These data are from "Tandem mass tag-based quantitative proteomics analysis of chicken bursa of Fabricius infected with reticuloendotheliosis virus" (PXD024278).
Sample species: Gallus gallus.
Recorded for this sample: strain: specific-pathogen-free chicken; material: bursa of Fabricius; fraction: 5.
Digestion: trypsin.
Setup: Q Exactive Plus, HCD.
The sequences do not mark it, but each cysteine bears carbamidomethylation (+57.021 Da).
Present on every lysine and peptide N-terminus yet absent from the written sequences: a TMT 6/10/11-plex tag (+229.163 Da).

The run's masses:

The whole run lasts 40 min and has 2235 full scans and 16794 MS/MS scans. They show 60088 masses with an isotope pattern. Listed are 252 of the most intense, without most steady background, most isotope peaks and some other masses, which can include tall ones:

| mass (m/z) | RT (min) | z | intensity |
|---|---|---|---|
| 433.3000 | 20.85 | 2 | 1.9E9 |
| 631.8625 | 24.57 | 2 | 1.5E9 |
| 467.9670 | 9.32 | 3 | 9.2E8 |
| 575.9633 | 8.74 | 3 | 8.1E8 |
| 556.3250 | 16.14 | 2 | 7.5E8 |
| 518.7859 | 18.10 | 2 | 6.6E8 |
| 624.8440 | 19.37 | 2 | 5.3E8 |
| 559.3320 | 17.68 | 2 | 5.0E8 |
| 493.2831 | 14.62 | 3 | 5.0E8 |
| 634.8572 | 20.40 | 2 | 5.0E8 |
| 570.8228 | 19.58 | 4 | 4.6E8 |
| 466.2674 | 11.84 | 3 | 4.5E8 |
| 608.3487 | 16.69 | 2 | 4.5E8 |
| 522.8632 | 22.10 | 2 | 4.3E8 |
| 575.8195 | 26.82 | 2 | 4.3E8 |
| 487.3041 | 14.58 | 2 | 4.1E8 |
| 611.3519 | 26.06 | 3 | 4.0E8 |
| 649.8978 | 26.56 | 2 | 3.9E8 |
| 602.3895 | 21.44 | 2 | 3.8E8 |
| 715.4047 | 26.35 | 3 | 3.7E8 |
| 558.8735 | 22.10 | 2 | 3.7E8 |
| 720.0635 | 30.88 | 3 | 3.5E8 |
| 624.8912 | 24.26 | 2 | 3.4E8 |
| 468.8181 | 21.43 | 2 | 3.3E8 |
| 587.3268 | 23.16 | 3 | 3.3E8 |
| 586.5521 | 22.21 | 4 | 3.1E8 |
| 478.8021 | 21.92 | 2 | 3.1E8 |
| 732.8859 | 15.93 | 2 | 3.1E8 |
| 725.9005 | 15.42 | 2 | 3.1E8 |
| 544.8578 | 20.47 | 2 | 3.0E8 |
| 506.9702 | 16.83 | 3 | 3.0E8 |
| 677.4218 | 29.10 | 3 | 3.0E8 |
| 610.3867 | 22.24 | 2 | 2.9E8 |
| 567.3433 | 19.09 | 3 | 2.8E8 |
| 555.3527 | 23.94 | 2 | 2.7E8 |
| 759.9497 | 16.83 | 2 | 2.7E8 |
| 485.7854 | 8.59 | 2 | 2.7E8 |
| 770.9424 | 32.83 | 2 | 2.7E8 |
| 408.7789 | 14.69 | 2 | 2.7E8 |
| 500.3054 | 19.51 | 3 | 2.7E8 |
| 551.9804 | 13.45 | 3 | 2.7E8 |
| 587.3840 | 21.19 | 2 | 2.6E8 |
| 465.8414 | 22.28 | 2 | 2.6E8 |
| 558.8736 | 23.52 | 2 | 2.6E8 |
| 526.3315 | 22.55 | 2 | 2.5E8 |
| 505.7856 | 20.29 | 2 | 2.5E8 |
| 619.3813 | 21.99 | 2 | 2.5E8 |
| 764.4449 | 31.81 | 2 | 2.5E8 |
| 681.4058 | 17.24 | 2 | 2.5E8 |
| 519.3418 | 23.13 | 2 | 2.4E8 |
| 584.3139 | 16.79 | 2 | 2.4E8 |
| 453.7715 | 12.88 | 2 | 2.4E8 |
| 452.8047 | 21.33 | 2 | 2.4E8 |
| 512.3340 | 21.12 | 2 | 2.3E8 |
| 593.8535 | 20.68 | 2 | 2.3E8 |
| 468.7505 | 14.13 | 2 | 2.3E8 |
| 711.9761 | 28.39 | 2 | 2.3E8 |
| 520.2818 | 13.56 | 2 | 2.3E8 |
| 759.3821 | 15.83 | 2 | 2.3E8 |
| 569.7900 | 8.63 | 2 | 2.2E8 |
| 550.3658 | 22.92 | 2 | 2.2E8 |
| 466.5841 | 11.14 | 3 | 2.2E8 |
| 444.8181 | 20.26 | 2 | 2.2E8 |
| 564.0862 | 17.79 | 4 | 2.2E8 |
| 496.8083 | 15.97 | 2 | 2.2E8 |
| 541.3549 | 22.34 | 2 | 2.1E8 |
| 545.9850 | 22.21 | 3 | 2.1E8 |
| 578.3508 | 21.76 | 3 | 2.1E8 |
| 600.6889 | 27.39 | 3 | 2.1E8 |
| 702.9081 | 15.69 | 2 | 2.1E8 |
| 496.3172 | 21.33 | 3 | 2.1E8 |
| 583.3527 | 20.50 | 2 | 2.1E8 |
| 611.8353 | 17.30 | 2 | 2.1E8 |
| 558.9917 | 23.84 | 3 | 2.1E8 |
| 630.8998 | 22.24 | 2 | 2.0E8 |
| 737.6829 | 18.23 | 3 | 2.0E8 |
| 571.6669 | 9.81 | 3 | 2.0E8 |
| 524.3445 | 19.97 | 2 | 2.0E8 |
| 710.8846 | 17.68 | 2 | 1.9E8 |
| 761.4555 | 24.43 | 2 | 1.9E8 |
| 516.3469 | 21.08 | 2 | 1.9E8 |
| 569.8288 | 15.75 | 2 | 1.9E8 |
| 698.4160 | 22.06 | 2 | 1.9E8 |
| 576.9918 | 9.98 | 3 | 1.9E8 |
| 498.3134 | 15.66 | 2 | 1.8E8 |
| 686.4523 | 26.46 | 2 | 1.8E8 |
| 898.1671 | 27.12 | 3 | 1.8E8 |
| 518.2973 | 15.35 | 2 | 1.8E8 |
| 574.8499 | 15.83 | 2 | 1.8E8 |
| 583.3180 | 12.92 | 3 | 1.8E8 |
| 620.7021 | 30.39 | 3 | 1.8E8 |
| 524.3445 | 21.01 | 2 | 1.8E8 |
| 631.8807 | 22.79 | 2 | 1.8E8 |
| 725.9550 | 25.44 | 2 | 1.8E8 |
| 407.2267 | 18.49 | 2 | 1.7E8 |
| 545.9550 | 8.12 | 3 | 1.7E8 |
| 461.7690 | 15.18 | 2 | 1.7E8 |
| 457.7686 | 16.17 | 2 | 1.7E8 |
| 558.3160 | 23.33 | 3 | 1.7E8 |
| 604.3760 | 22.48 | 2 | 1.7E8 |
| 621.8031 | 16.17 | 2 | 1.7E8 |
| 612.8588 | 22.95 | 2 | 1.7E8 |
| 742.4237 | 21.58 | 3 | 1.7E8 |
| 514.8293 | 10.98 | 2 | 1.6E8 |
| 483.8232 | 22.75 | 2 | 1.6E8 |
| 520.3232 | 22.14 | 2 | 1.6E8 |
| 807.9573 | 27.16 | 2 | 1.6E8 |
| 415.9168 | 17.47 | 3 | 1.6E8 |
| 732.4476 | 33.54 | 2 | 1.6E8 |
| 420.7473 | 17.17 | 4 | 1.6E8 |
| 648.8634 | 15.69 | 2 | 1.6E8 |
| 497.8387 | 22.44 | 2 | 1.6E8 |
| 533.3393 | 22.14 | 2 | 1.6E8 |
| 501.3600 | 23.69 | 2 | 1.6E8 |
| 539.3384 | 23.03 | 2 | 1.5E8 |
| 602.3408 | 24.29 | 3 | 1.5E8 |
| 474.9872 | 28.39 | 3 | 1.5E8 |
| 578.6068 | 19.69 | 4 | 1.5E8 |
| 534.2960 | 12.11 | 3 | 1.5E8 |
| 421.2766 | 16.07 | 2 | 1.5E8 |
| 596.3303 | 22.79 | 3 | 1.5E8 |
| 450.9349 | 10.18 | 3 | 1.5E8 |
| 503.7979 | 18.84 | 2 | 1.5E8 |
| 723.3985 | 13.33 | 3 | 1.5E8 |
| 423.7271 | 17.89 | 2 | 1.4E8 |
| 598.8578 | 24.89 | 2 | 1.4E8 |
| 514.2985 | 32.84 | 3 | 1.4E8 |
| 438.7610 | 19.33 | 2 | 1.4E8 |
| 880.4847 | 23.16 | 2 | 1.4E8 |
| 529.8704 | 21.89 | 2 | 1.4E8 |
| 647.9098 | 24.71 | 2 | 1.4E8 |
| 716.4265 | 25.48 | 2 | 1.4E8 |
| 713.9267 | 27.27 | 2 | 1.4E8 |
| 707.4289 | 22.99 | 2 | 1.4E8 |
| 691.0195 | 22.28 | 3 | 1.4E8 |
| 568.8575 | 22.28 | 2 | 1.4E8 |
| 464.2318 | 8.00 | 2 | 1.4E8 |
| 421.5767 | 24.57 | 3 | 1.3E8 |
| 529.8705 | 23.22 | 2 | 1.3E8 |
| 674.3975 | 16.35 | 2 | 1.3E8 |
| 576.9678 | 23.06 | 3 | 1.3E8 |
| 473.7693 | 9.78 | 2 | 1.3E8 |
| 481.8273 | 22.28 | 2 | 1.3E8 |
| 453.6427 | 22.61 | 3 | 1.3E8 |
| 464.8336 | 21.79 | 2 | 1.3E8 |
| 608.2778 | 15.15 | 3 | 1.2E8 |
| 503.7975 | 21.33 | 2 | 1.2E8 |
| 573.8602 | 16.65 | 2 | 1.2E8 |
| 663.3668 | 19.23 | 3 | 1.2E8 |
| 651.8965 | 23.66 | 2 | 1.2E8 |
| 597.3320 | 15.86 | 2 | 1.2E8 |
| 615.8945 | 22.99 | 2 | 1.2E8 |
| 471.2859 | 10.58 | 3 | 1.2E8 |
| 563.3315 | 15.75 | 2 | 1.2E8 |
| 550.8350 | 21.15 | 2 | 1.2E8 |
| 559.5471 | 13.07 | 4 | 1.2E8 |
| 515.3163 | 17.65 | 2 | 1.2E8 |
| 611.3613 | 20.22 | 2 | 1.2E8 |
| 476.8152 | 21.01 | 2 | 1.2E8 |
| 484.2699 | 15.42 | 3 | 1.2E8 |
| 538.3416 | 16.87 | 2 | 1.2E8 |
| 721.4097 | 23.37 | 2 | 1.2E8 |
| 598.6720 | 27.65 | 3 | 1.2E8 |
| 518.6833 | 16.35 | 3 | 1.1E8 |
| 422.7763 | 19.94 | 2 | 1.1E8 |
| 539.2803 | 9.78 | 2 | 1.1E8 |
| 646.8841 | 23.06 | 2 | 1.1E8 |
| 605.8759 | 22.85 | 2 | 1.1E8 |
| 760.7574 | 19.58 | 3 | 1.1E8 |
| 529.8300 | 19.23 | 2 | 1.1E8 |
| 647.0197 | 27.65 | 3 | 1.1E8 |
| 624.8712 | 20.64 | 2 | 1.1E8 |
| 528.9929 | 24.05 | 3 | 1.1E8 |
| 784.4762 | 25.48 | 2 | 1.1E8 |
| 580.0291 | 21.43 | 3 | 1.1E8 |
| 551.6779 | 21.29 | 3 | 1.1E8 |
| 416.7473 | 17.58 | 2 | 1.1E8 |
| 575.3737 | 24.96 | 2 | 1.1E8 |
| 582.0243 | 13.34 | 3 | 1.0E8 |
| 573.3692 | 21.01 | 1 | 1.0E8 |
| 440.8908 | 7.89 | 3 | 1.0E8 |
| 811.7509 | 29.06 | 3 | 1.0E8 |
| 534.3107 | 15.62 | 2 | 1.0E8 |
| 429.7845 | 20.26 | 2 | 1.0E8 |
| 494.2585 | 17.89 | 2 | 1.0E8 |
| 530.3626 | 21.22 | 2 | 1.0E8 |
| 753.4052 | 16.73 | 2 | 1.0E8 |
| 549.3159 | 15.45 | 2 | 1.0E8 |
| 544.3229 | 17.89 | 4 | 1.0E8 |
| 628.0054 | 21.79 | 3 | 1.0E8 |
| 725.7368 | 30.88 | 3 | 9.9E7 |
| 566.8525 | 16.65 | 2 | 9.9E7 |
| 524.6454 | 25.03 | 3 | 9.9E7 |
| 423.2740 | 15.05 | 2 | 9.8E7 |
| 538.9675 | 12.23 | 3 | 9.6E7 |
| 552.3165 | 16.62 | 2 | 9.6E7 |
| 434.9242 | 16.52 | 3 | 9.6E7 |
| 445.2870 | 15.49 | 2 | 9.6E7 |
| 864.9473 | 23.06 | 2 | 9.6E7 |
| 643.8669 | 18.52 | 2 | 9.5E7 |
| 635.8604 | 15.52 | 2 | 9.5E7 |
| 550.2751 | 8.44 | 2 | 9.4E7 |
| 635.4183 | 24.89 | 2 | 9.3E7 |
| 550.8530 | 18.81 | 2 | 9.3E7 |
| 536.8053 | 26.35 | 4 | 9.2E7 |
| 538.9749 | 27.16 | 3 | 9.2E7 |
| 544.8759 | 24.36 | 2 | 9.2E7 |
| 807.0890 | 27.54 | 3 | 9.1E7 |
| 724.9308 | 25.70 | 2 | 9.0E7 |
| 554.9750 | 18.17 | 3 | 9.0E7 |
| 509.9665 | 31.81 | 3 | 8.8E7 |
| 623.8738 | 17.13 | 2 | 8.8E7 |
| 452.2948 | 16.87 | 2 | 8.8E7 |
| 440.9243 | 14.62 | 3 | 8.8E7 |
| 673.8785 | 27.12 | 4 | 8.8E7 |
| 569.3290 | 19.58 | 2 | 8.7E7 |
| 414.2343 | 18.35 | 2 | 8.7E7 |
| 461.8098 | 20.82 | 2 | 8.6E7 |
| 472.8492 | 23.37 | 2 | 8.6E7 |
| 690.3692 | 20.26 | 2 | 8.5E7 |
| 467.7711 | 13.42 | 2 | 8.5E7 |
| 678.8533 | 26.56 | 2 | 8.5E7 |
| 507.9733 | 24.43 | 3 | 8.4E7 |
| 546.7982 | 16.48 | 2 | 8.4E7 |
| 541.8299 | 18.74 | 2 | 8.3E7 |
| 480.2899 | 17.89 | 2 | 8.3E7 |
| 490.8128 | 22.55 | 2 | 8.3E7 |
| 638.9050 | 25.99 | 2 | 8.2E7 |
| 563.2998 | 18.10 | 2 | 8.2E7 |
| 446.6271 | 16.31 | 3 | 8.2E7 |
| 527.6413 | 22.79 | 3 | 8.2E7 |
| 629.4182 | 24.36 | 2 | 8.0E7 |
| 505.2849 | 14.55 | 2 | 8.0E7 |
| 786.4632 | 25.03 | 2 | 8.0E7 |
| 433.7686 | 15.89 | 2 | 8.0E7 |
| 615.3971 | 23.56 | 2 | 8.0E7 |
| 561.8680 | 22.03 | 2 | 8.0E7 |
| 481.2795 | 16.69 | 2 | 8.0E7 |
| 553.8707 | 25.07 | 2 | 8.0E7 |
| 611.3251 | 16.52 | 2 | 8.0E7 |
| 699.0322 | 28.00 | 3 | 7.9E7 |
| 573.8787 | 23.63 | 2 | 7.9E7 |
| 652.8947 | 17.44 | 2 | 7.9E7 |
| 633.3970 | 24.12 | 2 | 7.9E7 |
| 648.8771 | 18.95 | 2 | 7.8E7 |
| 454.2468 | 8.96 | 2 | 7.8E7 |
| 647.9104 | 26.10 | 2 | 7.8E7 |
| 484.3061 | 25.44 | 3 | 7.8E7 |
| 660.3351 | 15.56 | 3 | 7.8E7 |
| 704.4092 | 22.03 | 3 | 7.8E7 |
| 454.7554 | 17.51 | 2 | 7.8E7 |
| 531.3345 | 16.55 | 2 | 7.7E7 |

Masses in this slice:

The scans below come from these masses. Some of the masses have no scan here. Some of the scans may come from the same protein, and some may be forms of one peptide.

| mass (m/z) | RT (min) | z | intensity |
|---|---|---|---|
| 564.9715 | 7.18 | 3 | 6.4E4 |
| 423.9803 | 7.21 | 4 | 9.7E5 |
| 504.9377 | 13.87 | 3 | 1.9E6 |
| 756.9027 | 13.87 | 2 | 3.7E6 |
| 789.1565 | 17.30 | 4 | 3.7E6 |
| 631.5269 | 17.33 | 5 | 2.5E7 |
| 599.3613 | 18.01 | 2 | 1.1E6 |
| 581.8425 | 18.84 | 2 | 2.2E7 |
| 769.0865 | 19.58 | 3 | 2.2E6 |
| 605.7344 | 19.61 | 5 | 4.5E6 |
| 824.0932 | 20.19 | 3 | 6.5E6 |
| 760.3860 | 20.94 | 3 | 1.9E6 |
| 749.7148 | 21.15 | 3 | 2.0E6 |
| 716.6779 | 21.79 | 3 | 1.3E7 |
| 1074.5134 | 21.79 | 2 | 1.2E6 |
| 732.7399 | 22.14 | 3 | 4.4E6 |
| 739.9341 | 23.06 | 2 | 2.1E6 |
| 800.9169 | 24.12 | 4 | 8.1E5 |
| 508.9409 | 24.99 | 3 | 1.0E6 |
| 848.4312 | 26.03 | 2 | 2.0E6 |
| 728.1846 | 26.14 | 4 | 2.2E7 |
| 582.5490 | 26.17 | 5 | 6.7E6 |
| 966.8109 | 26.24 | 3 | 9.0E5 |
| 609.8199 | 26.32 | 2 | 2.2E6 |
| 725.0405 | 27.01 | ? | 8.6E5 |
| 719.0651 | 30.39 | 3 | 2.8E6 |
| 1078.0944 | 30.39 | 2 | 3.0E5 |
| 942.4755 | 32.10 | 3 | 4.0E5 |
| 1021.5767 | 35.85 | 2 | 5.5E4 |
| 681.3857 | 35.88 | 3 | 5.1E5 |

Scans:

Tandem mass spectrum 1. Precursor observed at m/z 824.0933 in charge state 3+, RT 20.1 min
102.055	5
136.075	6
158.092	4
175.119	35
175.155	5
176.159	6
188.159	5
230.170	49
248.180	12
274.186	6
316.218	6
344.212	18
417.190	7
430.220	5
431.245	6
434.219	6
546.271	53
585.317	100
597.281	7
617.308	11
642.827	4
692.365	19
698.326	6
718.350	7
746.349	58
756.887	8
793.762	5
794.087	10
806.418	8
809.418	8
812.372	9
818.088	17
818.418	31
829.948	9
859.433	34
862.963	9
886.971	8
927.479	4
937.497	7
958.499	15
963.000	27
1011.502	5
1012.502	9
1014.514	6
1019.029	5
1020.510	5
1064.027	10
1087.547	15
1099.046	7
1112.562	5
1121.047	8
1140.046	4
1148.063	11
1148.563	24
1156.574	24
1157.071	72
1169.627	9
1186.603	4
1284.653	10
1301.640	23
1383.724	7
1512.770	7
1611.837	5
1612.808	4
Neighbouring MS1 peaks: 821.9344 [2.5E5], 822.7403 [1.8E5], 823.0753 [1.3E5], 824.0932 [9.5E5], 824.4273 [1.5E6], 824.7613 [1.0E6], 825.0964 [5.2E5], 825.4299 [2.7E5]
Best candidate: NSDAEIVEVDKNTYCVR
Probability correct: 99%
Labelled peaks:
102.055 → immonium E
136.075 → immonium Y
158.092 → y1-NH3
175.119 → y1
230.170 → tag ion
274.186 → y2
316.218 → a1
344.212 → b1
417.190 → y3-NH3
431.245 → b2
434.219 → y3
546.271 → b3
585.317 → y7^2
597.281 → y4
617.308 → b4
642.827 → y8^2
692.365 → y9^2
698.326 → y5
718.350 → a5
746.349 → b5
756.887 → y10^2
806.418 → y11^2
812.372 → y6
818.088 → prec-H2O^3
818.418 → prec-NH3^3
829.948 → b11^2
859.433 → b6
862.963 → y12^2
886.971 → b12^2
927.479 → y13^2
937.497 → b13^2
958.499 → b7
963.000 → y14^2
1011.502 → y15-H2O^2
1019.029 → b14^2
1020.510 → y15^2
1064.027 → y16^2
1087.547 → b8
1099.046 → b15^2
1148.563 → b16^2
1169.627 → y7
1186.603 → b9
1284.653 → y8
1301.640 → b10
1383.724 → y9
1512.770 → y10
1611.837 → y11

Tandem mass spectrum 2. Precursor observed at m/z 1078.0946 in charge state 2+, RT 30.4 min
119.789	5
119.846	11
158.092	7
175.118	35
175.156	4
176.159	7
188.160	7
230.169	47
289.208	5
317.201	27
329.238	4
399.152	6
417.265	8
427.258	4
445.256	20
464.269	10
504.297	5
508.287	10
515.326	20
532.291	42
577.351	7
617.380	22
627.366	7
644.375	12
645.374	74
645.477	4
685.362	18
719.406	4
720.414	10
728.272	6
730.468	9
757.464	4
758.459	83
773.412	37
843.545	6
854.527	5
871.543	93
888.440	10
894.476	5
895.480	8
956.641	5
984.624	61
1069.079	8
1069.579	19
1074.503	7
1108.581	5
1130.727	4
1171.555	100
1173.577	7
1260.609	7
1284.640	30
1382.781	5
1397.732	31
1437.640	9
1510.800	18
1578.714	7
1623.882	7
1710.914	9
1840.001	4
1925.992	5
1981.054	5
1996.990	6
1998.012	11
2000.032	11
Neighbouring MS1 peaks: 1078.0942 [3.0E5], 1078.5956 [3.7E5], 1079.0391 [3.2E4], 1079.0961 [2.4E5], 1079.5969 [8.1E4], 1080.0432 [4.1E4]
Best candidate: SQSLILLPGEDEEALGVR
Probability correct: 99%
Labelled peaks:
158.092 → y1-NH3
175.118 → y1
230.169 → tag ion
289.208 → a1
317.201 → b1
399.152 → internal PGED
417.265 → a2
445.256 → b2
504.297 → a3
515.326 → y5
532.291 → b3
617.380 → a4
627.366 → b4-H2O
644.375 → y6
645.374 → b4
730.468 → a5
758.459 → b5
773.412 → y7
843.545 → a6
871.543 → b6
888.440 → y8
984.624 → b7
1069.079 → prec-H2O^2
1069.579 → prec-NH3^2
1074.503 → y10
1171.555 → y11
1284.640 → y12
1382.781 → b11
1397.732 → y13
1510.800 → y14
1623.882 → y15
1710.914 → y16
1981.054 → b17

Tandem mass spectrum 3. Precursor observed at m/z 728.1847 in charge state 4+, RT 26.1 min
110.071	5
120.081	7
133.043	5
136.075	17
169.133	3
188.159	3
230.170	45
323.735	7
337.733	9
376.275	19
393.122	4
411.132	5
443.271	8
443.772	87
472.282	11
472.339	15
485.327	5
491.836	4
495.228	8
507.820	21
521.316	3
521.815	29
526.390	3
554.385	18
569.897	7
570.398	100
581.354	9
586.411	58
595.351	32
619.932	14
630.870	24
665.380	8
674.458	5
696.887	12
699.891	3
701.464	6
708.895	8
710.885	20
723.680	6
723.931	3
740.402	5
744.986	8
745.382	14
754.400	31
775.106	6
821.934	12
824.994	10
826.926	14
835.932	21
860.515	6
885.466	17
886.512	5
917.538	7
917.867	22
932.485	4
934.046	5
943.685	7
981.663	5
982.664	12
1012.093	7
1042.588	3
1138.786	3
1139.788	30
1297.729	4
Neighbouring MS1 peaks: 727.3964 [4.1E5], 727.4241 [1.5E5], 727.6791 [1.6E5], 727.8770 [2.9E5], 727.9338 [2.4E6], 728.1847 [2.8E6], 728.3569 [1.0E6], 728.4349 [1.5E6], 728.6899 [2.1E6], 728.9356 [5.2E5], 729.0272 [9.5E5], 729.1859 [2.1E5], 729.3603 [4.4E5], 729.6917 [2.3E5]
Best candidate: SKPDGVFACSYVPVKPIK isolated at M+1
Probability correct: 99%
Labelled peaks:
120.081 → immonium F
133.043 → immonium C(cam)
136.075 → immonium Y
230.170 → tag ion
337.733 → b2^2
376.275 → y1
393.122 → internal CSY-H2O
411.132 → internal CSY
443.772 → b4^2
472.282 → b5^2
472.339 → y4^2
521.815 → b6^2
554.385 → internal PVK
570.398 → y6^2
586.411 → y3
595.351 → b7^2
619.932 → y7^2
630.870 → b8^2
674.458 → b2
701.464 → y8^2
710.885 → b9^2
723.680 → prec-NH3^4
723.931 → prec-NH3^4 iso1
744.986 → y9^2
754.400 → b10^2
775.106 → b15^3
824.994 → y10^2
826.926 → b11-H2O^2
835.932 → b11^2
860.515 → y11^2
885.466 → b12^2
934.046 → y12^2
1012.093 → y14^2
1139.788 → y6

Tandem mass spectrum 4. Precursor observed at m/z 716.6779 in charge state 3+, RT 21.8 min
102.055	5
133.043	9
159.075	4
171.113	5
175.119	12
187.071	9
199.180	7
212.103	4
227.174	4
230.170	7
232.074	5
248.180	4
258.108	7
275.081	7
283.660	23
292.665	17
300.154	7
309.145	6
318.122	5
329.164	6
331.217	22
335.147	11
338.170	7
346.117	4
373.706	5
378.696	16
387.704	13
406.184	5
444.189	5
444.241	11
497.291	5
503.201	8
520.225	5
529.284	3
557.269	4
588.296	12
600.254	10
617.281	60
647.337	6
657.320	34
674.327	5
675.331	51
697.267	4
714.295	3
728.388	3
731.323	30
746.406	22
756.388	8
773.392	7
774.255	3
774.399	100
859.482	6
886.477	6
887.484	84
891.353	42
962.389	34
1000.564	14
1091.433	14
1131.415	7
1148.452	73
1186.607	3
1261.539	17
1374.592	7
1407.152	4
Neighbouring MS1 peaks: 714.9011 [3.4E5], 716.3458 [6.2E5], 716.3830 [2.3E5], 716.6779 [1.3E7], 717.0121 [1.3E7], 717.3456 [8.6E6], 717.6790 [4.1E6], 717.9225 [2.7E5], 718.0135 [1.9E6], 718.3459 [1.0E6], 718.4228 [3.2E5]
Best candidate: TPCSVLIGEACNPNACR
Probability correct: 99%
Labelled peaks:
102.055 → immonium E
133.043 → immonium C(cam)
159.075 → internal GE-CO
171.113 → internal IG
175.119 → y1
187.071 → internal GE
199.180 → internal LI-CO
212.103 → internal NP
227.174 → internal LI
230.170 → tag ion
232.074 → internal AC
258.108 → internal GEA
275.081 → internal CN
300.154 → internal IGE
309.145 → y5^2
318.122 → y2-NH3
331.217 → b1
335.147 → y2
346.117 → internal ACN
406.184 → y3
444.189 → internal PCSV
503.201 → y4-NH3
520.225 → y4
588.296 → b3
600.254 → y5-NH3
617.281 → y5
647.337 → a4
657.320 → b4-H2O
675.331 → b4
714.295 → y6-NH3
731.323 → y6
746.406 → a5
756.388 → b5-H2O
774.399 → b5
859.482 → a6
887.484 → b6
891.353 → y7
962.389 → y8
1000.564 → b7
1091.433 → y9
1148.452 → y10
1261.539 → y11

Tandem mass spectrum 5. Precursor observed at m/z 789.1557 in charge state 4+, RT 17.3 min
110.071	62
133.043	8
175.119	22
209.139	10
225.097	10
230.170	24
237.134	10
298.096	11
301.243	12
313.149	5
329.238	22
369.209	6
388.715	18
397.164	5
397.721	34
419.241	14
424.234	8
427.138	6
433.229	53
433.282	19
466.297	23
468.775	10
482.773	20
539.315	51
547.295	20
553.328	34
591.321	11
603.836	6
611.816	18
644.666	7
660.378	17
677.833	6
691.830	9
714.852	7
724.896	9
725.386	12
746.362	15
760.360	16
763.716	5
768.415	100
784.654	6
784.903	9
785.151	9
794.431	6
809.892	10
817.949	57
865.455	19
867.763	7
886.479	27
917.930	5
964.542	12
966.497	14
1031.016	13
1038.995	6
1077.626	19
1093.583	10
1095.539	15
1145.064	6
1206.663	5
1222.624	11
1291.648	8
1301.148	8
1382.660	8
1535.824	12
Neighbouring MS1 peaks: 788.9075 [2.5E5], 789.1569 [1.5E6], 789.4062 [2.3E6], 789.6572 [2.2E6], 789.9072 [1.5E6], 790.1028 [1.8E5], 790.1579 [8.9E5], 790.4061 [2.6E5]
Best candidate: VHSPSGAVEECHVSELEPDKYAVR
Probability correct: 99%
Labelled peaks:
110.071 → immonium H
133.043 → immonium C(cam)
175.119 → y1
209.139 → internal HV-CO
225.097 → internal HS
230.170 → tag ion
237.134 → internal HV
298.096 → internal CH
301.243 → a1
313.149 → internal PSGA
329.238 → b1
369.209 → b5^2
388.715 → b6-H2O^2
397.164 → internal CHV
397.721 → b6^2
424.234 → b7-H2O^2
427.138 → internal ECH
466.297 → b2
482.773 → b8^2
539.315 → y7^2
547.295 → b9^2
553.328 → b3
591.321 → y13^3
603.836 → y8^2
611.816 → b10^2
644.666 → y14^3
660.378 → y9^2
691.830 → b11^2
724.896 → y10^2
760.360 → b12^2
763.716 → y17^3
768.415 → y11^2
784.654 → prec-H2O^4
784.903 → prec-NH3^4
785.151 → prec-NH3^4 iso1
794.431 → b6
809.892 → b13^2
817.949 → y12^2
867.763 → y21^3
886.479 → y13^2
917.930 → b15^2
964.542 → b8
966.497 → y14^2
1031.016 → y15^2
1038.995 → b17^2
1077.626 → y7
1093.583 → b9
1095.539 → y16^2
1145.064 → y17^2
1206.663 → y8
1222.624 → b10
1301.148 → y21^2
1382.660 → b11
1535.824 → y11

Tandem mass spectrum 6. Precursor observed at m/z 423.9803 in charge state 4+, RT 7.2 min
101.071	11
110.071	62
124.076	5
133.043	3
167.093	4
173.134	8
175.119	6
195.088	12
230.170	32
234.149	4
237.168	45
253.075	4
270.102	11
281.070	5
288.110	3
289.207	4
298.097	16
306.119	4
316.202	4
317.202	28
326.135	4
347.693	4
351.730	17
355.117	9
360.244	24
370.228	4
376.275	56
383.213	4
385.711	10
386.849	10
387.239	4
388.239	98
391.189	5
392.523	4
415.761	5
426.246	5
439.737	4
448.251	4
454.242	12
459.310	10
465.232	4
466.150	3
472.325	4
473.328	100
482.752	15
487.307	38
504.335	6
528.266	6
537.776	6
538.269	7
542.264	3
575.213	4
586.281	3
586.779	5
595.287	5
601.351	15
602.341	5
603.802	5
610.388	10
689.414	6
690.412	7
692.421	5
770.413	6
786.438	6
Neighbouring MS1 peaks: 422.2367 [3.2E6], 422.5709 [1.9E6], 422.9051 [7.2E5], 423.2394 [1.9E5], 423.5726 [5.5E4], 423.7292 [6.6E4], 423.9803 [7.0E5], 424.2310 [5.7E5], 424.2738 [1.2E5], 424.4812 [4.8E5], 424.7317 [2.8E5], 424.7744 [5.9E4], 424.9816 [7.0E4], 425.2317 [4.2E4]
Best candidate: SAVNQGHCHPK
Probability correct: 99%
Labelled peaks:
101.071 → immonium Q
110.071 → immonium H
133.043 → immonium C(cam)
167.093 → internal GH-CO
195.088 → internal GH
230.170 → tag ion
237.168 → y2^2
270.102 → internal HC-CO
289.207 → a1
298.097 → internal HC
317.202 → b1
355.117 → internal GHC
360.244 → a2
370.228 → b2-H2O
376.275 → y1
385.711 → y4^2
388.239 → b2
454.242 → y5^2
459.310 → a3
473.328 → y2
482.752 → y6^2
487.307 → b3
538.269 → y7-NH3^2
542.264 → b8^2
595.287 → y8-NH3^2
601.351 → b4
603.802 → y8^2
610.388 → y3
770.413 → y4

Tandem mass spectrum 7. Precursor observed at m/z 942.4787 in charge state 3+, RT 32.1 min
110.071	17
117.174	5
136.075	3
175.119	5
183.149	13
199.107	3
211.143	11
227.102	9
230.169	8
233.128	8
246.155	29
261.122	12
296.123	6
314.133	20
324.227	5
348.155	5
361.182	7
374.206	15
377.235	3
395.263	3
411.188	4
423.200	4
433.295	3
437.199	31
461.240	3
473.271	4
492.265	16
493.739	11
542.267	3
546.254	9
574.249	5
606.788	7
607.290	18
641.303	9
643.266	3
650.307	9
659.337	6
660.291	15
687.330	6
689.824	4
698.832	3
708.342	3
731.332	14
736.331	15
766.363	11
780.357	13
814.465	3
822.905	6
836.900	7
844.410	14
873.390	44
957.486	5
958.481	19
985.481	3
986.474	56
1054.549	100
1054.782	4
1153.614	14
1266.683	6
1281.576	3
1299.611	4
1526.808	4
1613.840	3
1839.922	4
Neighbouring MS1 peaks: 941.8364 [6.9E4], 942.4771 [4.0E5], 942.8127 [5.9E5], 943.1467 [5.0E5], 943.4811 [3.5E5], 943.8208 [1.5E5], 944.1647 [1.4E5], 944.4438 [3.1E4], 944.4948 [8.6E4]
Best candidate: FN(deam)DEHIPESPYLVPIIAPSDDAR
Probability correct: 99%
Labelled peaks:
110.071 → immonium H
136.075 → immonium Y
175.119 → y1
183.149 → internal IP-CO
199.107 → internal PE-CO
211.143 → internal IP
227.102 → internal PE
230.169 → tag ion
233.128 → internal PY-CO
246.155 → y2
261.122 → internal PY
296.123 → internal PES-H2O
314.133 → internal PES
324.227 → internal PII
348.155 → internal SPY
361.182 → y3
374.206 → internal PYL
377.235 → b1
395.263 → internal PIIA
411.188 → internal PESP
437.199 → b5^2
461.240 → internal SPYL
473.271 → internal PYLV
492.265 → b2
493.739 → b6^2
542.267 → b7^2
574.249 → internal PESPY
606.788 → b8^2
607.290 → b3
641.303 → b9-H2O^2
643.266 → y6-NH3
650.307 → b9^2
660.291 → y6
687.330 → internal PESPYL
689.824 → b10-H2O^2
698.832 → b10^2
731.332 → y7
736.331 → b4
780.357 → b11^2
836.900 → b12^2
844.410 → y8
873.390 → b5
957.486 → y9
958.481 → a6
986.474 → b6
1054.549 → y10
1153.614 → y11
1266.683 → y12
1281.576 → b9-H2O
1299.611 → b9
1526.808 → y14
1613.840 → y15
1839.922 → y17

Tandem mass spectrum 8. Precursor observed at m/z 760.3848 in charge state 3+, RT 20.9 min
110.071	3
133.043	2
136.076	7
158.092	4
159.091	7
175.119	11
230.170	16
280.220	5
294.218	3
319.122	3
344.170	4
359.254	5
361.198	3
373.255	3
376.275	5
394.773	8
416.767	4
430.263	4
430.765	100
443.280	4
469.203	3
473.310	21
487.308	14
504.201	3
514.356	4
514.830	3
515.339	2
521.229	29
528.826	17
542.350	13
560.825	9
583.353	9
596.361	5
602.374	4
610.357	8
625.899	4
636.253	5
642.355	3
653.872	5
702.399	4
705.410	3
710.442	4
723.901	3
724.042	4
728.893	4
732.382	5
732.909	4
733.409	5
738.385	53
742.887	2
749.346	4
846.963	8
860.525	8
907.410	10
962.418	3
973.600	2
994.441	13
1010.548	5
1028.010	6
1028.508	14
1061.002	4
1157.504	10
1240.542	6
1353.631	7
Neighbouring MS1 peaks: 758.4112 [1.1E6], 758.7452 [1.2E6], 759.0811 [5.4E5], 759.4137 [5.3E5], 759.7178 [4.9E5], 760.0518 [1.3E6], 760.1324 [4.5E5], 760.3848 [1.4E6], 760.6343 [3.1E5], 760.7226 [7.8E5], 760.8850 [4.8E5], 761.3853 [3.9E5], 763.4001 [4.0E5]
Best candidate: KGTDIM(ox)YSGTIDCWR isolated at M+2
Probability correct: 99%
Labelled peaks:
133.043 → immonium C(cam)
136.076 → immonium Y
158.092 → y1-NH3
159.091 → immonium W
175.119 → y1
230.170 → tag ion
294.218 → b1^2
344.170 → y2-NH3
361.198 → y2
373.255 → b3^2
430.765 → b4^2
487.308 → b5^2
504.201 → y3-NH3
521.229 → y3
560.825 → b6^2
636.253 → y4
642.355 → b7^2
738.385 → prec-CH4SO^3
749.346 → y5
860.525 → b4
907.410 → y7
973.600 → b5
994.441 → y8
1157.504 → y9
1240.542 → y10-CH4SO
1353.631 → y11-CH4SO

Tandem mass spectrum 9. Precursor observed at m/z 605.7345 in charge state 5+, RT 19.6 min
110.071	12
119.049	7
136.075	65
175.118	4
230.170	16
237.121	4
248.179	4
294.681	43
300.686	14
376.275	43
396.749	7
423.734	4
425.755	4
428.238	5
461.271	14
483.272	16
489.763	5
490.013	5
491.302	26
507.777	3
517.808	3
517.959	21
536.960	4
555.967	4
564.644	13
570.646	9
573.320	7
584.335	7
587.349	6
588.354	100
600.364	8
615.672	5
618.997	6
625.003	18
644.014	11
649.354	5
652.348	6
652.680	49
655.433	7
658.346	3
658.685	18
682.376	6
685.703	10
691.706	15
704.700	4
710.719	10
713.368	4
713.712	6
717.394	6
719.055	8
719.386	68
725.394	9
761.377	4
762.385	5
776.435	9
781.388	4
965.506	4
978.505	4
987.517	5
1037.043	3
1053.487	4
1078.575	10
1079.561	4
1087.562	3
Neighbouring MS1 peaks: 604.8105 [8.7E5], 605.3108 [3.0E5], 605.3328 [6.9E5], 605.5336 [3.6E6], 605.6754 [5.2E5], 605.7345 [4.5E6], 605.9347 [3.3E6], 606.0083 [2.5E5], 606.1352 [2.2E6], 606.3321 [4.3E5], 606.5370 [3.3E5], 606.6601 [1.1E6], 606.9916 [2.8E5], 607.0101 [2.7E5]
Best candidate: RVDIHDNKDGTYTVTYVPDK isolated at M+1
Probability correct: 99%
Labelled peaks:
110.071 → immonium H
136.075 → immonium Y
230.170 → tag ion
294.681 → y3^2
300.686 → b3^2
376.275 → y1
425.755 → b5^2
483.272 → b6^2
491.302 → y2
517.959 → b9^3
536.960 → b10^3
570.646 → b11^3
588.354 → y3
600.364 → b3
625.003 → b12^3
658.685 → b13^3
691.706 → b14^3
725.394 → b15^3
776.435 → b9^2
987.517 → b13^2
1078.575 → b15-H2O^2

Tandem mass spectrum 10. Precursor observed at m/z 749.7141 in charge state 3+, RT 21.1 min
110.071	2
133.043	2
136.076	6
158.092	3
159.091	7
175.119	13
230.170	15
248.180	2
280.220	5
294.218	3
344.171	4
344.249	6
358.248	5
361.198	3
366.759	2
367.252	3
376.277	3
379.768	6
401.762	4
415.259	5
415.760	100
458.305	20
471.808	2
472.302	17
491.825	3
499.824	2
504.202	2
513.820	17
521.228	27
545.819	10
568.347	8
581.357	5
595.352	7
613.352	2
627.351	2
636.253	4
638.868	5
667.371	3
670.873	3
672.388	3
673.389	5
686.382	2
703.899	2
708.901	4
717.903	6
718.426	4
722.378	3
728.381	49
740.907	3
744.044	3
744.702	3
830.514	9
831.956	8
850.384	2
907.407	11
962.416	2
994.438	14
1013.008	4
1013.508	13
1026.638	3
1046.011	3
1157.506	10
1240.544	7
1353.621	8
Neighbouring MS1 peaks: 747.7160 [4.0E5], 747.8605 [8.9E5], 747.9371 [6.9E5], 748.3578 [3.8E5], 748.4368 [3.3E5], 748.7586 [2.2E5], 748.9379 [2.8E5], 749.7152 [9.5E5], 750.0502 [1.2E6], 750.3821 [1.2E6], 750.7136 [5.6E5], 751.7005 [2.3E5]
Best candidate: KGADIM(ox)YSGTIDCWR
Probability correct: 99%
Labelled peaks:
133.043 → immonium C(cam)
136.076 → immonium Y
158.092 → y1-NH3
159.091 → immonium W
175.119 → y1
230.170 → tag ion
294.218 → b1^2
344.171 → y2-NH3
358.248 → b3^2
361.198 → y2
415.760 → b4^2
472.302 → b5^2
504.202 → y3-NH3
521.228 → y3
545.819 → b6^2
627.351 → b7^2
636.253 → y4
670.873 → b8^2
728.381 → prec-CH4SO^3
744.044 → prec-NH3^3
830.514 → b4
850.384 → y6
907.407 → y7
994.438 → y8
1026.638 → b6-CH4SO
1157.506 → y9
1240.544 → y10-CH4SO
1353.621 → y11-CH4SO

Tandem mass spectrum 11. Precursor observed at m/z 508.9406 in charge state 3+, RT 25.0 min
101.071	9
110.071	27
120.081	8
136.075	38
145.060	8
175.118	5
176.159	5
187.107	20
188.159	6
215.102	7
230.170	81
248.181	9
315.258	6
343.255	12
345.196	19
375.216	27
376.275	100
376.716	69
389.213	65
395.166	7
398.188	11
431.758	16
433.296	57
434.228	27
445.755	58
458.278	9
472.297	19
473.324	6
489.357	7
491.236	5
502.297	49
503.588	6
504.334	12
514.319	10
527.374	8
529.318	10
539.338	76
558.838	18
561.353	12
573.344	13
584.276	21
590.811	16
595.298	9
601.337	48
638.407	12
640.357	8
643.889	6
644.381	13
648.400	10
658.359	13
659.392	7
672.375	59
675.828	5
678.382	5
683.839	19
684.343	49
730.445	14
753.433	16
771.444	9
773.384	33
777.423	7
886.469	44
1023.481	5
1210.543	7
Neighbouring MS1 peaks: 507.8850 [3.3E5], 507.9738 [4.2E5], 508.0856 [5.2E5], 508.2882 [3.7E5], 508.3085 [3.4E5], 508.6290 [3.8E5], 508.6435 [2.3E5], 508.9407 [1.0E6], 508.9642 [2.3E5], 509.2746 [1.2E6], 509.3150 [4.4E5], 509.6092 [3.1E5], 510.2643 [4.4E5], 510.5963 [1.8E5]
Best candidate: DLAEDAPWK with a sodium ion in place of a proton (+21.982 Da); the site is not settled
Probability correct: 90%
Labelled peaks:
230.170 → tag ion
345.196 → b1
376.275 → y1
434.228 → y5^2
458.278 → b2
529.318 → b3
590.811 → y8^2
658.359 → b4
730.445 → y4

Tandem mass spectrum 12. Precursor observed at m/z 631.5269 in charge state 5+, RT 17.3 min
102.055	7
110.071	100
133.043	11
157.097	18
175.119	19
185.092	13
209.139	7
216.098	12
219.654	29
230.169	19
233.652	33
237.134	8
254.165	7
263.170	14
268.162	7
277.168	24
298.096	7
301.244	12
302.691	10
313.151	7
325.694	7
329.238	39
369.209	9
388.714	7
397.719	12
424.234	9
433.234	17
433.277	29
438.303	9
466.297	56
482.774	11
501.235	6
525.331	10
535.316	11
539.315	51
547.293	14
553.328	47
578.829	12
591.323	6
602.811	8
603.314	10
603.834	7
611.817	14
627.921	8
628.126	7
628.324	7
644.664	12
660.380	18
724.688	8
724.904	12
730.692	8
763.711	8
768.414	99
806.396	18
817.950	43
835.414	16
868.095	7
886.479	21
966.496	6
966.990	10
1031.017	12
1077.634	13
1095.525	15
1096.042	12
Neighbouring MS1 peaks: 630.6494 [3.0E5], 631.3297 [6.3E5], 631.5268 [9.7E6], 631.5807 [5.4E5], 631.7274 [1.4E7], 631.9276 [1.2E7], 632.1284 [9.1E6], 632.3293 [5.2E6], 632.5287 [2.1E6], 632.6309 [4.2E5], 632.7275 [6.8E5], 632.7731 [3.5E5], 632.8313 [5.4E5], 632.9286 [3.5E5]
The same neutral mass as scan 5, in a different charge state and at about the same time. Recurring here: scan 5's y12^2, y13^2, y13^3, y14^2, y14^3, y15^2, y16^2 and y17^3.
Best candidate: VHSPSGAVEECHVSELEPDKYAVR
Probability correct: 99%
Labelled peaks:
102.055 → immonium E
110.071 → immonium H
133.043 → immonium C(cam)
157.097 → internal SP-CO
175.119 → y1
185.092 → internal SP
209.139 → internal HV-CO
216.098 → internal SGA
230.169 → tag ion
233.652 → b2^2
237.134 → internal HV
268.162 → b3-H2O^2
277.168 → b3^2
298.096 → internal CH
301.244 → a1
313.151 → internal PSGA
325.694 → b4^2
329.238 → b1
369.209 → b5^2
388.714 → b6-H2O^2
397.719 → b6^2
424.234 → b7-H2O^2
433.234 → b7^2
433.277 → y5^2
438.303 → a2
466.297 → b2
482.774 → b8^2
525.331 → a3
535.316 → b3-H2O
539.315 → y7^2
547.293 → b9^2
553.328 → b3
591.323 → y13^3
602.811 → b10-H2O^2
603.314 → b10-H2O^2 iso1
603.834 → y8^2
611.817 → b10^2
627.921 → prec-H2O^5
628.126 → prec-NH3^5
628.324 → prec-NH3^5 iso1
644.664 → y14^3
660.380 → y9^2
724.904 → y10^2
730.692 → y16^3
763.711 → y17^3
768.414 → y11^2
806.396 → y19^3
817.950 → y12^2
835.414 → y20^3
886.479 → y13^2
966.496 → y14^2
966.990 → y14^2 iso1
1031.017 → y15^2
1077.634 → y7
1095.525 → y16^2

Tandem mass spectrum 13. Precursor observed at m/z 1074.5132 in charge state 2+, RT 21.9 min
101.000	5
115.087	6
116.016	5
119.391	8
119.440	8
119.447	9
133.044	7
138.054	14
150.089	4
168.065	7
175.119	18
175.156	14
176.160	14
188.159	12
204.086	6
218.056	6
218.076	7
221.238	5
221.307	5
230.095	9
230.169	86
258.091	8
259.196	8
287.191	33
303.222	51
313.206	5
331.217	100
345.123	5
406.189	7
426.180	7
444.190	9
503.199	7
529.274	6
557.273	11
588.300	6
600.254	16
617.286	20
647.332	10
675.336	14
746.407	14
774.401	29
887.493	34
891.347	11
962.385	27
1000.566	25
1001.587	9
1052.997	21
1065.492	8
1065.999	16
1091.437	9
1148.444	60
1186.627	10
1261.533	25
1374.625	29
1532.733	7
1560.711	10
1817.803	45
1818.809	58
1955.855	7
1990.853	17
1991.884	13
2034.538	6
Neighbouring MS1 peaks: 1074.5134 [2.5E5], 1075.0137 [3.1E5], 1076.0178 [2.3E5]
Same neutral mass as scan 4, in a different charge state and at about the same time. Recurring here: scan 4's y1, y3, y5, y7, y8, y9, y10 and y11.
Best candidate: TPCSVLIGEACNPNACR
Probability correct: 99%
Labelled peaks:
133.044 → immonium C(cam)
175.119 → y1
230.095 → internal PC-CO
230.169 → tag ion
258.091 → internal PC
303.222 → a1
331.217 → b1
345.123 → internal PCS
406.189 → y3
444.190 → internal PCSV
503.199 → y4-NH3
557.273 → internal PCSVL
588.300 → b3
600.254 → y5-NH3
617.286 → y5
647.332 → a4
675.336 → b4
746.407 → a5
774.401 → b5
887.493 → b6
891.347 → y7
962.385 → y8
1000.566 → b7
1065.492 → prec-H2O^2
1065.999 → prec-NH3^2
1091.437 → y9
1148.444 → y10
1186.627 → b9
1261.533 → y11
1374.625 → y12
1560.711 → y14
1817.803 → y16
1818.809 → y16 iso1

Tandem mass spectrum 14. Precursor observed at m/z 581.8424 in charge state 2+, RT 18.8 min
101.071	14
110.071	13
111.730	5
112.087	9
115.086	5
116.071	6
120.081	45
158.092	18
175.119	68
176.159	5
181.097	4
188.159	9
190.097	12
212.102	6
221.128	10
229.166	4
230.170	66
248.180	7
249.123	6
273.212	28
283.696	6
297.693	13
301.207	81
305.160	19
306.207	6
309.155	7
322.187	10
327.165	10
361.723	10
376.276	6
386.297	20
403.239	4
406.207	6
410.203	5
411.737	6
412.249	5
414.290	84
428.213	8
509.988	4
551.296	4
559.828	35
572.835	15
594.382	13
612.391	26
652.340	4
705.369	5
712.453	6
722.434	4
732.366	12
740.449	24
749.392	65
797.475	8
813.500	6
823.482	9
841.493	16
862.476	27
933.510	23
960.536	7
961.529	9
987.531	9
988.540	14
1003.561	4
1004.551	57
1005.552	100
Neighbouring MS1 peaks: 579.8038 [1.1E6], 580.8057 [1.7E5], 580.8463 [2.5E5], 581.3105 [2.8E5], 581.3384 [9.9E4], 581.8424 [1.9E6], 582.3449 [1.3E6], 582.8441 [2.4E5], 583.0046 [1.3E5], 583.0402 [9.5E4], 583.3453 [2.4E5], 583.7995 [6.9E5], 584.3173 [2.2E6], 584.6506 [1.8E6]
Best candidate: ALPTQTFR
Probability correct: 99%
Labelled peaks:
101.071 → immonium Q
112.087 → immonium R-NH3
120.081 → immonium F
158.092 → y1-NH3
175.119 → y1
221.128 → internal TF-CO
230.170 → tag ion
249.123 → internal TF
273.212 → a1
301.207 → b1
305.160 → y2-NH3
309.155 → internal PTQ-H2O
322.187 → y2
327.165 → internal PTQ
386.297 → a2
406.207 → y3-NH3
414.290 → b2
428.213 → internal PTQT
551.296 → y4
572.835 → prec-H2O^2
594.382 → b4-H2O
612.391 → b4
652.340 → y5
712.453 → a5
722.434 → b5-H2O
732.366 → y6-NH3
740.449 → b5
749.392 → y6
813.500 → a6
823.482 → b6-H2O
841.493 → b6
862.476 → y7

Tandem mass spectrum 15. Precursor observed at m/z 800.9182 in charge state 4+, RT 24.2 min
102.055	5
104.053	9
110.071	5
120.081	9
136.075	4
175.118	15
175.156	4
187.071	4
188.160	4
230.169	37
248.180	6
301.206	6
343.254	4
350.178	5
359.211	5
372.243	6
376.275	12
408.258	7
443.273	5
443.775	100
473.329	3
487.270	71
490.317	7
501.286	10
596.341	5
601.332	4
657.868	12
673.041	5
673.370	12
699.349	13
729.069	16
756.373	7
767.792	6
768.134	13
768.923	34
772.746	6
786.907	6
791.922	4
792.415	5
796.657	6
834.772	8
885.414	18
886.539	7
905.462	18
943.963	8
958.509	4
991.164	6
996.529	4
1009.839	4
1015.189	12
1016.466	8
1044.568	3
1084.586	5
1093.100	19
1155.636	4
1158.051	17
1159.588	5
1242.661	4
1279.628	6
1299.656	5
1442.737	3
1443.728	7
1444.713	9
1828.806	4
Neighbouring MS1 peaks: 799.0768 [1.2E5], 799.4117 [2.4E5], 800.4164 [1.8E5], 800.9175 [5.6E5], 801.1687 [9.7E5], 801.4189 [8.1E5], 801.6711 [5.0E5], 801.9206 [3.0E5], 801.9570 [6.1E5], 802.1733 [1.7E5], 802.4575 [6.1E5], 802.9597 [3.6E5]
Best candidate: AADPDGEMPATEKDLAEDAPWKR
Probability correct: 99%
Labelled peaks:
102.055 → immonium E
104.053 → immonium M
175.118 → y1
187.071 → internal AD
230.169 → tag ion
301.206 → b1
372.243 → b2
408.258 → y4^2
443.775 → y5^2
487.270 → b3
501.286 → y6^2
596.341 → y11^3
601.332 → y8^2
657.868 → y9^2
673.041 → y13^3
699.349 → b5
729.069 → y15^3
756.373 → b6
772.746 → y16^3
796.657 → prec-NH3^4
834.772 → y18^3
885.414 → b7
886.539 → y5
905.462 → y20^3
943.963 → b14^2
1016.466 → b8
1044.568 → y14^2
1084.586 → y15-NH3^2
1093.100 → y15^2
1158.051 → b18^2
1242.661 → y18-H2O^2

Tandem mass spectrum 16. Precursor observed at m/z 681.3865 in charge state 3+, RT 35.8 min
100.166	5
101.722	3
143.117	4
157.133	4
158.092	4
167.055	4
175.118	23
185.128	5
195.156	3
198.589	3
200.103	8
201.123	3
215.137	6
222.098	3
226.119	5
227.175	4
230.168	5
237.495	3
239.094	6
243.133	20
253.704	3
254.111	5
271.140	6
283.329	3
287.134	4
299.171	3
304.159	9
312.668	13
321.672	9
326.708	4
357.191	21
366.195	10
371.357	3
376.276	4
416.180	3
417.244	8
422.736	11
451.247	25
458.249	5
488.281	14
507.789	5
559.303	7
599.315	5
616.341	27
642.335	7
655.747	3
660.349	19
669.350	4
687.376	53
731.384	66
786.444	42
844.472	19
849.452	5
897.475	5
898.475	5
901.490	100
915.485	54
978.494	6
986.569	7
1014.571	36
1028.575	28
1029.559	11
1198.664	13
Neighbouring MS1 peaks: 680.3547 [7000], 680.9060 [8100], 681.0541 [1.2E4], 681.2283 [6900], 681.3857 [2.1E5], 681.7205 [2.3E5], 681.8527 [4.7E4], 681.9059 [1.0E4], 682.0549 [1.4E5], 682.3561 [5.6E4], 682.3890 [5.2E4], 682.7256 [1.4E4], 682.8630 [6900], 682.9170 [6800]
Best candidate: NNTTALGLLEVAQALER
Probability correct: 99%
Labelled peaks:
157.133 → internal AL-CO
158.092 → y1-NH3
175.118 → y1
185.128 → internal AL
200.103 → internal AQ
215.137 → internal LE-CO
227.175 → internal LL
230.168 → tag ion
243.133 → internal LE
271.140 → internal AQA
287.134 → y2-NH3
299.171 → internal VAQ
304.159 → y2
417.244 → y3
458.249 → b2
488.281 → y4
559.303 → b3
599.315 → y5-NH3
616.341 → y5
642.335 → b4-H2O
660.349 → b4
687.376 → y6
731.384 → b5
786.444 → y7
844.472 → b6
897.475 → y8-H2O
898.475 → y8-H2O iso1
901.490 → b7
915.485 → y8
1014.571 → b8
1028.575 → y9
1198.664 → y11

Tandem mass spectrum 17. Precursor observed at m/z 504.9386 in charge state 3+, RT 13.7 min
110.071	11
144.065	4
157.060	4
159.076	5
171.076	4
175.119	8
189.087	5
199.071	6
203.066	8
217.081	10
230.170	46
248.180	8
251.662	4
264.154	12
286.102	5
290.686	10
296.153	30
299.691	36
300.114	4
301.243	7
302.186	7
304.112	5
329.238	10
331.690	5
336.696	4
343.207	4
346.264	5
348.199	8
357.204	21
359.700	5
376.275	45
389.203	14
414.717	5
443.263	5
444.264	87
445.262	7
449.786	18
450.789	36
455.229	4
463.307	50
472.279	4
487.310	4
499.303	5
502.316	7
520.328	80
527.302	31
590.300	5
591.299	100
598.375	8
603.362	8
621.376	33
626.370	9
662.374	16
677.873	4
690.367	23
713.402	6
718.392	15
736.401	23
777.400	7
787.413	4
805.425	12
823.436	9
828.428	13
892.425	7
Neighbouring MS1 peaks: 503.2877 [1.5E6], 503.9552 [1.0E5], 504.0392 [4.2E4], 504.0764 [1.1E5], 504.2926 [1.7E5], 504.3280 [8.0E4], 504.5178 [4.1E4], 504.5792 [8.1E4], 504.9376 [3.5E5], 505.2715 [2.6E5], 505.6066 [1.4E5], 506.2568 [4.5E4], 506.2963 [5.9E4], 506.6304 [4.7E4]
Best candidate: VDM(ox)VSDTGSK
Probability correct: 99%
Labelled peaks:
159.076 → internal TG
189.087 → internal DT-CO
199.071 → internal DT-H2O
203.066 → internal SD
217.081 → internal DT
230.170 → tag ion
251.662 → y3-H2O^2
286.102 → internal SDT-H2O
301.243 → a1
302.186 → y4-H2O^2
304.112 → internal SDT
329.238 → b1
359.700 → y5-H2O^2
376.275 → y1
444.264 → b2
463.307 → y2
502.316 → y3-H2O
520.328 → y3
527.302 → b3-CH4SO
591.299 → b3
603.362 → y4-H2O
621.376 → y4
626.370 → b4-CH4SO
662.374 → a4
690.367 → b4
713.402 → b5-CH4SO
718.392 → y5-H2O
736.401 → y5
777.400 → b5
805.425 → y6-H2O
823.436 → y6
828.428 → b6-CH4SO
892.425 → b6

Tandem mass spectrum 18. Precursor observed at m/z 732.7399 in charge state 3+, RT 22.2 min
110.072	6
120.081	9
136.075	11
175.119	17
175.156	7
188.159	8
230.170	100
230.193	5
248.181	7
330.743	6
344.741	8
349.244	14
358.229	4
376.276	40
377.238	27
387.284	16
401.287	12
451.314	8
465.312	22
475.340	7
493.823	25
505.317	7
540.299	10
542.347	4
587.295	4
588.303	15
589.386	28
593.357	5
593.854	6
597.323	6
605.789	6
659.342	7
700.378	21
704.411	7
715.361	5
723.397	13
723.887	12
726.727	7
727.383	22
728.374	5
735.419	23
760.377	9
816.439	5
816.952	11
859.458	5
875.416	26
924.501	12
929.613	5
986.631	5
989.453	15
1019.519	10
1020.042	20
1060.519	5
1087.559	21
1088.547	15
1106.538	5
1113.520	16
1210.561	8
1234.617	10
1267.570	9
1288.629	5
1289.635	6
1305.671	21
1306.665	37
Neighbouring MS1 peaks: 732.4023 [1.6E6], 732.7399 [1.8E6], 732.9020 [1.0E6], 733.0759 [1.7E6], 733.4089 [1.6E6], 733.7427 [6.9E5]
Best candidate: KTIQGPPSSDYIFER
Probability correct: 99%
Labelled peaks:
120.081 → immonium F
136.075 → immonium Y
175.119 → y1
230.170 → tag ion
344.741 → b2^2
401.287 → b3^2
465.312 → b4^2
493.823 → b5^2
542.347 → b6^2
605.789 → y10^2
726.727 → prec-H2O^3
727.383 → y5
735.419 → b10^2
816.952 → b11^2
929.613 → b4
986.631 → b5
1113.520 → y9
1210.561 → y10
Likely also present: FYGYDNVK, charge 2, m/z 732.40; its peaks: y1 376.276, y2 475.340, b2 540.299, y3 589.386, b3 597.323, y4 704.411, b5 875.416, y6 924.501, b6 989.453, y7 1087.559

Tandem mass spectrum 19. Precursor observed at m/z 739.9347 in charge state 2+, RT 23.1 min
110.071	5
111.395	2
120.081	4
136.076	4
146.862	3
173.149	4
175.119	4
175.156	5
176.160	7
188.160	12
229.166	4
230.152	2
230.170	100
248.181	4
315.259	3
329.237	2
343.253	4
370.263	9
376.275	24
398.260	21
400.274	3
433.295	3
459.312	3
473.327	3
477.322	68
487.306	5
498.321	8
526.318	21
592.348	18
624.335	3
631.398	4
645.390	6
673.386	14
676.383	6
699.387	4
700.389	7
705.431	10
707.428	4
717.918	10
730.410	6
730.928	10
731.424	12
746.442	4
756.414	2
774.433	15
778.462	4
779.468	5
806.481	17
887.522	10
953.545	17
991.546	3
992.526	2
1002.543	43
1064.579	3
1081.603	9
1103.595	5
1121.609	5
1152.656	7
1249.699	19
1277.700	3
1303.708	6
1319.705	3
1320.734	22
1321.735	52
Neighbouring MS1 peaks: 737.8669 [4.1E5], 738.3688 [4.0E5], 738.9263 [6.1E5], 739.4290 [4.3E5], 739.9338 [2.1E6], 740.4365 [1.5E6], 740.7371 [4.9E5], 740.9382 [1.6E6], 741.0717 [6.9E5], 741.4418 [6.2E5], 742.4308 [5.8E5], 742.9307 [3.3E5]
Best candidate: PAQFTIDTK
Probability correct: 99%
Labelled peaks:
120.081 → immonium F
230.170 → tag ion
370.263 → a2
376.275 → y1
398.260 → b2
459.312 → y2-H2O
477.322 → y2
498.321 → a3
526.318 → b3
592.348 → y3
645.390 → a4
673.386 → b4
705.431 → y4
730.928 → prec-H2O^2
731.424 → prec-NH3^2
746.442 → a5
774.433 → b5
806.481 → y5
887.522 → b6
953.545 → y6
1002.543 → b7
1064.579 → y7-NH3
1081.603 → y7
1103.595 → b8

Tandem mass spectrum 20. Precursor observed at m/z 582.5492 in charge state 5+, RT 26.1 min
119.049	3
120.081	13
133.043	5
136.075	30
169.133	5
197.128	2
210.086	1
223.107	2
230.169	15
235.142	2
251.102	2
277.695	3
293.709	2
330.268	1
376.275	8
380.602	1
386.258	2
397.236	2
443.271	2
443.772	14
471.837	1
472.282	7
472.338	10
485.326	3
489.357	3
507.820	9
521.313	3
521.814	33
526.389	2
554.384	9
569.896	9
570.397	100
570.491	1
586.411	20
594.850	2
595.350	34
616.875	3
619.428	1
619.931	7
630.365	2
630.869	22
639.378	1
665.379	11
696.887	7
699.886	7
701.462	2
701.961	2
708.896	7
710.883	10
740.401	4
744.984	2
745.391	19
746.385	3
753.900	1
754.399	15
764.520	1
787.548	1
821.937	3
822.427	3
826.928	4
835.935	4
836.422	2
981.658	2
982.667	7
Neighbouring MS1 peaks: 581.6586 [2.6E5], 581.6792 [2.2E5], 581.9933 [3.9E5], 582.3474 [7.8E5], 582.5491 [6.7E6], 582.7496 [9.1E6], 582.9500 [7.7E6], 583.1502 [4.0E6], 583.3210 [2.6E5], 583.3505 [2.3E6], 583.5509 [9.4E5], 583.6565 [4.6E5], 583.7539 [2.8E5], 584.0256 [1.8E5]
Best candidate: SKPDGVFACSYVPVKPIK
Probability correct: 99%
Labelled peaks:
120.081 → immonium F
133.043 → immonium C(cam)
136.075 → immonium Y
169.133 → internal VP-CO
197.128 → internal VP
223.107 → internal SY-CO
230.169 → tag ion
251.102 → internal SY
293.709 → y3^2
376.275 → y1
380.602 → y6^3
386.258 → b3^2
443.772 → b4^2
472.282 → b5^2
472.338 → y4^2
489.357 → y2
521.814 → b6^2
554.384 → internal PVK
570.397 → y6^2
586.411 → y3
595.350 → b7^2
619.931 → y7^2
630.869 → b8^2
701.462 → y8^2
701.961 → y8^2 iso1
710.883 → b9^2
744.984 → y9^2
745.391 → b10-H2O^2
754.399 → b10^2
764.520 → internal PVKPI
826.928 → b11-H2O^2
835.935 → b11^2

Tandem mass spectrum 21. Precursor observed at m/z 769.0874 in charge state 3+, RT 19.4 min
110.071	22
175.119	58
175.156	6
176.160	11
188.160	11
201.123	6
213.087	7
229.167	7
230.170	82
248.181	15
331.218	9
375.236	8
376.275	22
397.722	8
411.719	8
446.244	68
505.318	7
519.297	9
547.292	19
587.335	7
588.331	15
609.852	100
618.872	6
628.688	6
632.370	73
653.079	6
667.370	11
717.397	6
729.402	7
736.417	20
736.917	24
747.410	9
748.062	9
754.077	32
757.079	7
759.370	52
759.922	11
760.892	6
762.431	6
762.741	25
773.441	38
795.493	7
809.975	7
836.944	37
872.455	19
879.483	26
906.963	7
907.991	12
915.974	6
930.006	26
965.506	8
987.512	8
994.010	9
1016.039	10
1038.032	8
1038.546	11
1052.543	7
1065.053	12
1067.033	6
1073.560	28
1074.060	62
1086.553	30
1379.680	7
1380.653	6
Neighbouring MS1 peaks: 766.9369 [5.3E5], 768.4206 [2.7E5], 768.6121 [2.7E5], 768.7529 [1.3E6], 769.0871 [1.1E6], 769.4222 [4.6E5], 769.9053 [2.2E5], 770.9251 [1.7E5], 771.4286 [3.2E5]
Best candidate: TDTPDIVDNKDGTVTVR isolated at M+1
Probability correct: 99%
Labelled peaks:
175.119 → y1
201.123 → internal TV
213.087 → internal PD
230.170 → tag ion
331.218 → b1
375.236 → y3
446.244 → b2
519.297 → a3
547.292 → b3
587.335 → internal DNK
609.852 → y9^2
632.370 → y6
667.370 → y10^2
759.370 → b5
762.741 → prec-H2O^3
773.441 → y12^2
836.944 → b11^2
872.455 → b6
879.483 → y14^2
906.963 → b13-H2O^2
915.974 → b13^2
930.006 → y15^2
965.506 → b14^2
987.512 → y16^2
1016.039 → b15^2
1086.553 → b8

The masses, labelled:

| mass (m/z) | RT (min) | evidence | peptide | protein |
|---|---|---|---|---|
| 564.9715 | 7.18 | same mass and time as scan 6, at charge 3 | SAVNQGHCHPK | OAT |
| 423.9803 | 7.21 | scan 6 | SAVNQGHCHPK | OAT |
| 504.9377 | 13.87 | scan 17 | VDM(ox)VSDTGSK | FLNB |
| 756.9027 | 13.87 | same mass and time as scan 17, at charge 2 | VDM(ox)VSDTGSK | FLNB |
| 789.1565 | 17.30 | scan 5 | VHSPSGAVEECHVSELEPDKYAVR | FLNB |
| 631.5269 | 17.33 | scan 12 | VHSPSGAVEECHVSELEPDKYAVR | FLNB |
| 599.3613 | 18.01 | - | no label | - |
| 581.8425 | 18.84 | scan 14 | ALPTQTFR | RLTPR |
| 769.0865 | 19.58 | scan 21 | TDTPDIVDNKDGTVTVR isolated at M+1 | FLNB |
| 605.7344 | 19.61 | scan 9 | RVDIHDNKDGTYTVTYVPDK isolated at M+1 | FLNB |
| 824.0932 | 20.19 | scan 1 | NSDAEIVEVDKNTYCVR | FLNB |
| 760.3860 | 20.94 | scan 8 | KGTDIM(ox)YSGTIDCWR isolated at M+2 | SLC25A5 |
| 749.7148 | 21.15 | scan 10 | KGADIM(ox)YSGTIDCWR | a variant or close relative of SLC25A5 |
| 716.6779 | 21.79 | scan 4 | TPCSVLIGEACNPNACR | FLNB |
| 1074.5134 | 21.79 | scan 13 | TPCSVLIGEACNPNACR | FLNB |
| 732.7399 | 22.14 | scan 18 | KTIQGPPSSDYIFER | OAT |
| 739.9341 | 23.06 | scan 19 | PAQFTIDTK | FLNB |
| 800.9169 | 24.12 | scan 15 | AADPDGEMPATEKDLAEDAPWKR | FLNB |
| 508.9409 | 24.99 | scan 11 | DLAEDAPWK, carrying a sodium ion in place of a proton (+21.982 Da) at an undetermined site | FLNB |
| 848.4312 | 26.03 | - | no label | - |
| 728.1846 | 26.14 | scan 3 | SKPDGVFACSYVPVKPIK isolated at M+1 | FLNB |
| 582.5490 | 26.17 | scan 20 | SKPDGVFACSYVPVKPIK | FLNB |
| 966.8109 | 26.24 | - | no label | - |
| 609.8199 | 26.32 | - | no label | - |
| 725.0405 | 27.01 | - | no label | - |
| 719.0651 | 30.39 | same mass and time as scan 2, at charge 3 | SQSLILLPGEDEEALGVR | RLTPR |
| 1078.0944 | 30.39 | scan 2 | SQSLILLPGEDEEALGVR | RLTPR |
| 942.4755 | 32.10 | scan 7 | FN(deam)DEHIPESPYLVPIIAPSDDAR | FLNB |
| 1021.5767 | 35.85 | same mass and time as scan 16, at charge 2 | NNTTALGLLEVAQALER | RLTPR |
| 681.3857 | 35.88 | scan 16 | NNTTALGLLEVAQALER | RLTPR |

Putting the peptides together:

- Scans 1, 3, 4, 5, 7, 9, 11, 12, 13, 15, 17, 19, 20 and 21: 11 peptides of Filamin B (FLNB, A0A1D5NYG3). These scans cover residues 13-35, 459-475, 717-734, 1077-1085, 1187-1196, 1614-1633, 1821-1837, 2190-2206, 2316-2338 and 2373-2396 of its 2652 residues.
- Scans 2, 14 and 16: 3 peptides of Capping protein regulator and myosin 1 linker 2 (RLTPR, A0A8V0ZPC8). These scans cover residues 609-625, 669-676 and 1135-1152 of its 1435 residues.
- Scans 6 and 18: 2 peptides of Ornithine aminotransferase (OAT, Q5ZJ29). These scans cover residues 32-46 and 86-96 of its 439 residues.
- Scans 8 and 10: 2 peptides of ADP/ATP translocase (SLC25A5, A0A8V0YK37) or of its close relatives.